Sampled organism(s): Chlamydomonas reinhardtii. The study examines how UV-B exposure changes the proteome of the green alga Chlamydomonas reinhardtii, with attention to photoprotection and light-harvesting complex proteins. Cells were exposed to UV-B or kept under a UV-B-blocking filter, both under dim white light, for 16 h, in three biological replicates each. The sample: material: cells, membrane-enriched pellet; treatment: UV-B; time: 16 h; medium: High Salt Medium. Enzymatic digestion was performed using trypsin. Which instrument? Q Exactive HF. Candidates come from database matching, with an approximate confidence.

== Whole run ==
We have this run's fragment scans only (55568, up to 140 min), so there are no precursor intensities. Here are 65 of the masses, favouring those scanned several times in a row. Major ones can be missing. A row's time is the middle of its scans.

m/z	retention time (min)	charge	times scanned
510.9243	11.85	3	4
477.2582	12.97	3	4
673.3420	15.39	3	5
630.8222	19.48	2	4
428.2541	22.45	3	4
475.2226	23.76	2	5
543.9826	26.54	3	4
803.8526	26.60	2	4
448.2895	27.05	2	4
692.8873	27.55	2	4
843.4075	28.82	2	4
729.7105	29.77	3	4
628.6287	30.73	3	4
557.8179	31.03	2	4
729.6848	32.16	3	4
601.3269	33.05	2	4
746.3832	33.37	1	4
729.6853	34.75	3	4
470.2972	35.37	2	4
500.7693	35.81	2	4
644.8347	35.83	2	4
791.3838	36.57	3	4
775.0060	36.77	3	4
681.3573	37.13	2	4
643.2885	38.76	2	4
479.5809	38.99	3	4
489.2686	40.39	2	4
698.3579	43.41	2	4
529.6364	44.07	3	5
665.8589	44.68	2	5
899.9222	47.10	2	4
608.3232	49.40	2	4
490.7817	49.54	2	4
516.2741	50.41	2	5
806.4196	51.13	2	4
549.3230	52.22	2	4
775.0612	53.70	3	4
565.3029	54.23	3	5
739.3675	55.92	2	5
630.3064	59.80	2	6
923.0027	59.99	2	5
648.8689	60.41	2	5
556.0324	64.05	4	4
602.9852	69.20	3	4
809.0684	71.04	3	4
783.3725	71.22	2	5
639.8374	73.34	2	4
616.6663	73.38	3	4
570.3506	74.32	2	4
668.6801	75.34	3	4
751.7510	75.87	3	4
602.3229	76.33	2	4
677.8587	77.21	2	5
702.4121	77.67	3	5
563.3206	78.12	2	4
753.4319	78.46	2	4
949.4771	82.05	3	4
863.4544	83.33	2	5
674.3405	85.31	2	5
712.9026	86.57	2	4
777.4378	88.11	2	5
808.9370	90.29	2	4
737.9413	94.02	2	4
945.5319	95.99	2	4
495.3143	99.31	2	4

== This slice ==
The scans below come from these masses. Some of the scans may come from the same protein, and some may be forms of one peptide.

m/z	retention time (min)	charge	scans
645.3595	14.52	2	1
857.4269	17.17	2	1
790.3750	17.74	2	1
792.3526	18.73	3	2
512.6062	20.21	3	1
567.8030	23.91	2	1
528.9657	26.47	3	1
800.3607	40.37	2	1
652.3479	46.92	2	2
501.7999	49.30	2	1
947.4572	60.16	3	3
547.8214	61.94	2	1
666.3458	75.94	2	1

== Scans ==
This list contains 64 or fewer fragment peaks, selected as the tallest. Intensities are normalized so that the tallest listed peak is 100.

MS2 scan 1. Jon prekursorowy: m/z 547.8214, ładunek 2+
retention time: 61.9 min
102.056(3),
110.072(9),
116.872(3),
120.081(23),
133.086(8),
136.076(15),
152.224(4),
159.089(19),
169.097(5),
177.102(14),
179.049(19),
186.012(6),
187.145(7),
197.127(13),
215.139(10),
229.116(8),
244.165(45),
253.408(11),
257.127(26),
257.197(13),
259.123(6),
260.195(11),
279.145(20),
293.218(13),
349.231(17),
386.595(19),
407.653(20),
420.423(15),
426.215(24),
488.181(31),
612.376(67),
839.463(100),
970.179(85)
Explained peaks: -
Putative IDs: no confident match

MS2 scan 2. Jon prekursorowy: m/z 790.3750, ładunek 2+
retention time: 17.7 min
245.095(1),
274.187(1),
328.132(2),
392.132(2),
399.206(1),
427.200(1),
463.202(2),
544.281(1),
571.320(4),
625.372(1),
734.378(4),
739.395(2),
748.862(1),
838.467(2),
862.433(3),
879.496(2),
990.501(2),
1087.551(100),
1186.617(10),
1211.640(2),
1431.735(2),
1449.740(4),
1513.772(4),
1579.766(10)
Explained peaks:
427.20  y(3) +HDR
990.50  b(8)
Putative IDs:
1. M[Oxidation]QLNRAM[Oxidation]IYHDR | tentative
Probable co-eluting peptide: M[Oxidation]PM[Oxidation]VPQQYPAEVR (2+, m/z 789.37): b(2) 245.10, y(2) 274.19, b(3) 392.13, y(5) 571.32, y(9) 1087.55, y(10) 1186.62

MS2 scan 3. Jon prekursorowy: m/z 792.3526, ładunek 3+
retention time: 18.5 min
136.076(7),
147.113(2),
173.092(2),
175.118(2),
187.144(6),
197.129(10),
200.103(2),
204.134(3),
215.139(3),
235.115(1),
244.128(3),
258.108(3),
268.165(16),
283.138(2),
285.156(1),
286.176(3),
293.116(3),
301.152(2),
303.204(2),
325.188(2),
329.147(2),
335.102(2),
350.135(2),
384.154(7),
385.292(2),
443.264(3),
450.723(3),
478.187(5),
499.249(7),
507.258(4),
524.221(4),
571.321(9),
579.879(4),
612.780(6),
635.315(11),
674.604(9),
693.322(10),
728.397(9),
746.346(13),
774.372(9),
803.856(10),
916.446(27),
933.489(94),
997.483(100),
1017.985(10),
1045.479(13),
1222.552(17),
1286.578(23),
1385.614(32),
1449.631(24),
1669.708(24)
Explained peaks:
147.11  y(1) +K
204.13  y(2) +G
303.20  y(3) +V
507.26  y(5) +GM[Oxidation]
635.32  y(7) +GA
450.72  y(9)++ +HQ
997.48  y(10) +P
499.25  y(10)++
1286.58  y(12) +C[Carbamidomethyl]E
1449.63  y(13) +Y
1669.71  y(15) +GY
215.14  b(2) +LT
286.18  b(3) +A
443.26  y(5)-CH4SO
571.32  y(7)-CH4SO
746.35  y(8)-NH3
933.49  y(10)-CH4SO
197.13  b(2)-H2O
268.17  b(3)-H2O
187.14  a(2)
173.09  internal TA
200.10  internal AAG
244.13  internal TAA
258.11  internal AGE
293.12  internal EY
301.15  internal TAAG
329.15  internal AAGE
350.14  internal GEY
384.15  internal YGY
136.08  immonium Y
Putative IDs:
1. LTAAGEYGYYC[Carbamidomethyl]EPHQGAGM[Oxidation]VGK | firm

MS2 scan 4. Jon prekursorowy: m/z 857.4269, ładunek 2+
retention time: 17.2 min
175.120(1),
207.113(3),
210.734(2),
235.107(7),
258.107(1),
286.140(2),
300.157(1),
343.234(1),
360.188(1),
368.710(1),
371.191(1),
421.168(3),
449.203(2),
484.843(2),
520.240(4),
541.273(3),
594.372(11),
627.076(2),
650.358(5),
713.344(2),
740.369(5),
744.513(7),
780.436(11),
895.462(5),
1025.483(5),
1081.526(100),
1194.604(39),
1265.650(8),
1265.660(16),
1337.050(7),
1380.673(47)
Explained peaks:
175.12  y(1) +R
594.37  y(4) +KYK
780.44  y(6) +AD
895.46  y(7) +D
1081.53  y(9) +GE
1194.60  y(10) +L
1265.65  y(11) +A
1380.67  y(12) +D
740.37  y(13)++ +V
235.11  b(2) +AY
449.20  b(4) +VD
520.24  b(5) +A
207.11  a(2)
286.14  internal VDA
300.16  internal DAL
371.19  internal ALGE
Putative IDs:
1. AYVDALGEDADKYKR | firm

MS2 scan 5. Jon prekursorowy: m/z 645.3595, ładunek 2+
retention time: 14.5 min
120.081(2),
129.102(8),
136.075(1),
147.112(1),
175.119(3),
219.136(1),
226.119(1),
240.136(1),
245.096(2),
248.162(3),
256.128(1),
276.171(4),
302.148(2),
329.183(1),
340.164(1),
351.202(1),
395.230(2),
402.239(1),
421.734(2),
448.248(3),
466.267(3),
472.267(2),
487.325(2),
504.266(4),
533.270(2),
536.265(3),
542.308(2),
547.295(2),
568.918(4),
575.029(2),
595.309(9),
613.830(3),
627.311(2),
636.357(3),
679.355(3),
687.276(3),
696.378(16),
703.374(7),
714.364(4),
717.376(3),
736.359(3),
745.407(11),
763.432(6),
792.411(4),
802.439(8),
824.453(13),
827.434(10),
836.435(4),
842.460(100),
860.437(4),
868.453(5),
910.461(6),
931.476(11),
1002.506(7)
Explained peaks:
147.11  y(1) +K
248.16  y(2) +T
547.30  y(5) +VAE
745.41  y(7) +PT
448.25  b(4)
842.46  b(8)
421.73  b(8)++
129.10  y(1)-H2O
302.15  b(3)-H2O
824.45  b(8)-H2O
636.36  prec-H2O++
120.08  immonium F
Putative IDs:
1. ATFKPPTVAETK | tentative

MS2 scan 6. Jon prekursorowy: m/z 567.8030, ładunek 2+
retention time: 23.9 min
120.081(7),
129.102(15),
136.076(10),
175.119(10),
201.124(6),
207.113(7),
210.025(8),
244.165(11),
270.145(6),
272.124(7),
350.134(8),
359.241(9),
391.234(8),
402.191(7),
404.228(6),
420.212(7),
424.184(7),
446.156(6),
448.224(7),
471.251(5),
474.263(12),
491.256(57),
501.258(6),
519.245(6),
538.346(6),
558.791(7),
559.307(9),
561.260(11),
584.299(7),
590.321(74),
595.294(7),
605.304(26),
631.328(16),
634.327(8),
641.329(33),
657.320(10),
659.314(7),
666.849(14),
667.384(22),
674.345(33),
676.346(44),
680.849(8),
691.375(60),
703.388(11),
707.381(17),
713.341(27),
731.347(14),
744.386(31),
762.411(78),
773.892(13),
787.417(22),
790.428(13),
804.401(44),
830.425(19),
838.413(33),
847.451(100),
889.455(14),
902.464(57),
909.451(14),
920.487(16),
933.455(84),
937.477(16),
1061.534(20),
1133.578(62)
Explained peaks:
420.21  y(4)
590.32  y(6) +GI
703.39  y(7) +L
790.43  y(8) +S
847.45  y(9) +G
830.43  b(9)
129.10  y(1)-H2O
402.19  y(4)-H2O
270.15  b(3)-H2O
584.30  b(7)-H2O
558.79  prec-H2O++
Putative IDs:
1. SSLGSLGIDASK | firm

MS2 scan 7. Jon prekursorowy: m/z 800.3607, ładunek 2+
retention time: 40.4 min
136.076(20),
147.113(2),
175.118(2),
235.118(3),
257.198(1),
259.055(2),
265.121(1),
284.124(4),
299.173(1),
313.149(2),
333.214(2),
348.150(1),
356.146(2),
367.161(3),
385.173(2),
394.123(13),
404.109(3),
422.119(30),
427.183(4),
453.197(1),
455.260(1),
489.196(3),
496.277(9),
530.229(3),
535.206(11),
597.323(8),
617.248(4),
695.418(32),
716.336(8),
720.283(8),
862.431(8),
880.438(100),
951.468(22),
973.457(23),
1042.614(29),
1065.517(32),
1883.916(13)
Explained peaks:
147.11  y(1) +K
333.21  y(3) +SV
496.28  y(4) +Y
597.32  y(5) +T
880.44  y(8) +PGE
951.47  y(9) +A
1065.52  y(10) +N
259.06  b(2) +[Formyl]-DD
422.12  b(3) +Y
535.21  b(4) +L
720.28  b(6) +NA
862.43  y(8)-H2O
404.11  b(3)-H2O
394.12  a(3)
265.12  internal TY
284.12  internal PGE
299.17  internal LNA
385.17  internal PGET
136.08  immonium Y
Putative IDs:
1. [Formyl]-DDYLNAPGETYSVK | good

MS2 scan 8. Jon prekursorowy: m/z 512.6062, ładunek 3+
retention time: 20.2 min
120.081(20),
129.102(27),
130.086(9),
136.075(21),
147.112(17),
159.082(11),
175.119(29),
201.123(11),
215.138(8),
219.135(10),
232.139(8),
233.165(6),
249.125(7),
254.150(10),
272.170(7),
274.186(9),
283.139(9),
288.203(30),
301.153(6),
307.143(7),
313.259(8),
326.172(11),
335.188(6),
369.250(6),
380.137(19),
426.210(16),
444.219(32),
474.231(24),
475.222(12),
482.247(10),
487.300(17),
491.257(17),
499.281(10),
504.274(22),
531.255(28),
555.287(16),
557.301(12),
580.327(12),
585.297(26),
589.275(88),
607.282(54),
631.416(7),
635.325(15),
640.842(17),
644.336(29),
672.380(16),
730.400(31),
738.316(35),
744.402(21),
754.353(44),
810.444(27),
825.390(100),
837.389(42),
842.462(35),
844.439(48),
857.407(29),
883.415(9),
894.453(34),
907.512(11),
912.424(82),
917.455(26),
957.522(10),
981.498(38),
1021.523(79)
Explained peaks:
175.12  y(1) +R
487.30  y(4) +AIQ
730.40  y(6) +GW
844.44  y(7) +N
981.50  y(8) +H
491.26  y(8)++
640.84  y(11)++ +TVV
Putative IDs:
1. GTPTVVHNGWAIQR | good
Probable co-eluting peptide: LSAFYGPDR (2+, m/z 513.26): b(2) 201.12, y(4) 444.22, y(5) 607.28, y(6) 754.35, y(7) 825.39, y(8) 912.42

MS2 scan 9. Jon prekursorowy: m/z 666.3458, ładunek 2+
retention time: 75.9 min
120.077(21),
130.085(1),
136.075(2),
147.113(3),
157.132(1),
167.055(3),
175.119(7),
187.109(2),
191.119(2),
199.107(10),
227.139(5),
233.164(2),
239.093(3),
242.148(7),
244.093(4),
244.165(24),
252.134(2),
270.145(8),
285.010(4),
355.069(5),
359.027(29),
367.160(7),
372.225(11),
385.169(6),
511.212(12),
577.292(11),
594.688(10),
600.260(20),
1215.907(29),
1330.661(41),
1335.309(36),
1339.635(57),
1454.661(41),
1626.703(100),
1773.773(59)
Explained peaks:
147.11  y(1) +K
244.17  y(2) +P
199.11  b(2) +[Formyl]-LG
270.15  b(3) +A
385.17  b(4) +D
600.26  b(7) +SGA
130.09  y(1)-NH3
227.14  y(2)-NH3
252.13  b(3)-H2O
367.16  b(4)-H2O
511.21  b(6)-H2O
242.15  a(3)
Putative IDs:
1. [Formyl]-LGADSGALEFVPK | good

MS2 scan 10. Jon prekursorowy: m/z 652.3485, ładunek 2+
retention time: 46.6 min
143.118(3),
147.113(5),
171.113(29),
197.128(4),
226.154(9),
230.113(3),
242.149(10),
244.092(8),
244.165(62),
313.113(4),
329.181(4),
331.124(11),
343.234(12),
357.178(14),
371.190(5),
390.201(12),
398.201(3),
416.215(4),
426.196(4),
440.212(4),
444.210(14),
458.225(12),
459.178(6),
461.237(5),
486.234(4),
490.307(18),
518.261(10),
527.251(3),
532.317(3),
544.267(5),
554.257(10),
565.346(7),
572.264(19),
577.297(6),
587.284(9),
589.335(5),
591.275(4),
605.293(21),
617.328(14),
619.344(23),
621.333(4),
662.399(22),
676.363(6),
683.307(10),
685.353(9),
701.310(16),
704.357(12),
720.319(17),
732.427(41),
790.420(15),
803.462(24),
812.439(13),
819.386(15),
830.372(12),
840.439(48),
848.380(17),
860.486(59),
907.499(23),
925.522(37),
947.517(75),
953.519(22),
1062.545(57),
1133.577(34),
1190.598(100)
Compared with scan 9, this peptide measures about 27.99 Da lighter. Shared peaks include that scan's y(1) and y(2). Moved by the same mass: scan 9's b(2) to 171.11, b(3) to 242.15, b(4) to 357.18, b(7) to 572.26.
Explained peaks:
147.11  y(1) +K
244.17  y(2) +P
343.23  y(3) +V
490.31  y(4) +F
619.34  y(5) +E
732.43  y(6) +L
803.46  y(7) +A
860.49  y(8) +G
947.52  y(9) +S
1062.55  y(10) +D
1133.58  y(11) +A
1190.60  y(12) +G
171.11  b(2) +LG
242.15  b(3) +A
357.18  b(4) +D
444.21  b(5) +S
572.26  b(7) +GA
685.35  b(8) +L
226.15  y(2)-H2O
426.20  b(5)-H2O
554.26  b(7)-H2O
143.12  a(2)
329.18  a(4)
416.22  a(5)
197.13  internal VP
244.09  internal GAD
331.12  internal GADS
371.19  internal GALE
390.20  internal LEF
461.24  internal ALEF
Putative IDs:
1. LGADSGALEFVPK | firm

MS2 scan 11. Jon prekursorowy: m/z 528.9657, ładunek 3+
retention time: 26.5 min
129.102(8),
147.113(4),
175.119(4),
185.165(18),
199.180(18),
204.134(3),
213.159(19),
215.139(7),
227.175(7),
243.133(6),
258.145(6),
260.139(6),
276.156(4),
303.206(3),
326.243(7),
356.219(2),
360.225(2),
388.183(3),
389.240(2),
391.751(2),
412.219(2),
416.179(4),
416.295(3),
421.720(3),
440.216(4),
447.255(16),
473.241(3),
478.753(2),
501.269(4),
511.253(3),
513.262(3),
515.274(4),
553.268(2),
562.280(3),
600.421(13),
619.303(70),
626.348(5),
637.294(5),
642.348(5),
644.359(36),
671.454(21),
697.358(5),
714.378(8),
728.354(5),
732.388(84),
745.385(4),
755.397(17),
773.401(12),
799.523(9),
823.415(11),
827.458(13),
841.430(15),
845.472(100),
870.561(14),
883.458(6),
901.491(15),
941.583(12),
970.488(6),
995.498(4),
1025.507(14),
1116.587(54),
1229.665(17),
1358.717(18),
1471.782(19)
Explained peaks:
147.11  y(1) +K
276.16  y(2) +E
389.24  y(3) +L
644.36  y(6) +PSA
773.40  y(7) +E
901.49  y(8) +K
515.27  y(10)++ +GA
1116.59  y(11) +S
1229.67  y(12) +L
1358.72  y(13) +E
1471.78  y(14) +L
227.18  b(2) +LL
356.22  b(3) +E
129.10  y(1)-H2O
258.15  y(2)-H2O
626.35  y(6)-H2O
755.40  y(7)-H2O
199.18  a(2)
Putative IDs:
1. LLELSGAKEPSALEK | firm
Probable co-eluting peptide: TWQGKPENVQAAQAALLKR (4+, m/z 528.04): y(1) 175.12, y(3) 416.30, y(5) 600.42, y(6) 671.45, y(9) 941.58

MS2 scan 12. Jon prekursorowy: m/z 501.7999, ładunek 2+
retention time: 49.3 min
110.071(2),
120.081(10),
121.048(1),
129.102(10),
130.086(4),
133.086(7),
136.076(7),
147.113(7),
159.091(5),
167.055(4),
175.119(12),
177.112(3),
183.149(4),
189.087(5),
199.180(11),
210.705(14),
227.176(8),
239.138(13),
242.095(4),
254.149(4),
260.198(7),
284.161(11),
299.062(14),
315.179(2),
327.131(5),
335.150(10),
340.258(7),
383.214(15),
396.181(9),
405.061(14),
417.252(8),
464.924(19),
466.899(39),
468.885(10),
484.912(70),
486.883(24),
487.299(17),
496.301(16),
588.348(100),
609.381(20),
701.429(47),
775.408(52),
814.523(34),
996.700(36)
Explained peaks:
175.12  y(1) +R
487.30  y(5)
588.35  y(6) +T
701.43  y(7) +L
814.52  y(8) +L
189.09  b(2) +TS
284.16  b(3)-H2O
Putative IDs:
1. TSLLTALAGR | good

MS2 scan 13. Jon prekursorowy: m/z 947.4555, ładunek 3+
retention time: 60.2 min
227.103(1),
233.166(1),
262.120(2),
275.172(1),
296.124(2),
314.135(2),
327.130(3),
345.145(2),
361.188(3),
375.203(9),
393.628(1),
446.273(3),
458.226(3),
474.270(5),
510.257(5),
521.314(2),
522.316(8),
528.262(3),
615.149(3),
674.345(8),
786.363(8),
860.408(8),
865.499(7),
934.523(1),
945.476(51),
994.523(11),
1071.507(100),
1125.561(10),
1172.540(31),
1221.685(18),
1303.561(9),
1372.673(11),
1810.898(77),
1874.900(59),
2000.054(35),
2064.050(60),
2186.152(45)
Explained peaks:
275.17  y(2) +QK
674.35  y(6)
860.41  y(8) +AD
1071.51  y(10) +PN
1172.54  y(11) +T
1372.67  y(13) +SL
345.15  b(4)
458.23  b(5) +L
786.36  b(8) +EQA
327.13  b(4)-H2O
296.12  internal PES-H2O
314.14  internal PES
Putative IDs:
1. DASALEQAANGLTPESLTPNADGNEVQK | good

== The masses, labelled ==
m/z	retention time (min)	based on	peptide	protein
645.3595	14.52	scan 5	ATFKPPTVAETK (only a guess)	Uncharacterized protein (A8HR79), if the peptide is right
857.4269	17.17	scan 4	AYVDALGEDADKYKR	Uncharacterized protein (A8HR79)
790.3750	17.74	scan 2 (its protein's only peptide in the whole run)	M[Oxidation]QLNRAM[Oxidation]IYHDR (only a guess)	Protein kinase domain-containing protein (A0A2K3DCZ7), if the peptide is right (rests on one peptide)
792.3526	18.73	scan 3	LTAAGEYGYYC[Carbamidomethyl]EPHQGAGM[Oxidation]VGK	PETE
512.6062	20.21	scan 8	GTPTVVHNGWAIQR	Nucleolar GTP-binding protein 1 (A0A2K3DBT0)
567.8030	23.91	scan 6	SSLGSLGIDASK	Nucleolar GTP-binding protein 1 (A0A2K3DBT0)
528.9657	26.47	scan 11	LLELSGAKEPSALEK	Uncharacterized protein (A8HR79)
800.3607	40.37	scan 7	[Formyl]-DDYLNAPGETYSVK	PETE
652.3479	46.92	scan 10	LGADSGALEFVPK	PETE
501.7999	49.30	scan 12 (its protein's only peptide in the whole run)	TSLLTALAGR	ABC transporter domain-containing protein (A0A2K3D6G1) (rests on one peptide)
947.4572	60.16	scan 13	DASALEQAANGLTPESLTPNADGNEVQK	Uncharacterized protein (A8HR79)
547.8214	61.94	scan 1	unknown	-
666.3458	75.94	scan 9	[Formyl]-LGADSGALEFVPK	PETE

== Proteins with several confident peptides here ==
- Scans 3, 7, 9 and 10: 3 peptides of Plastocyanin, chloroplastic (PETE, P18068). These scans cover residues 53-65 and 106-141 of its 145 residues.
- Scans 4, 11 and 13: 3 peptides of Uncharacterized protein (CHLRE_13g562850v5, A8HR79). These scans cover residues 116-158 and 185-199 of its 266 residues. Scan 5 may belong here too.
- Scans 6 and 8: 2 peptides of Nucleolar GTP-binding protein 1 (CHLRE_10g459500v5, A0A2K3DBT0). These scans cover residues 30-43 and 560-571 of its 691 residues.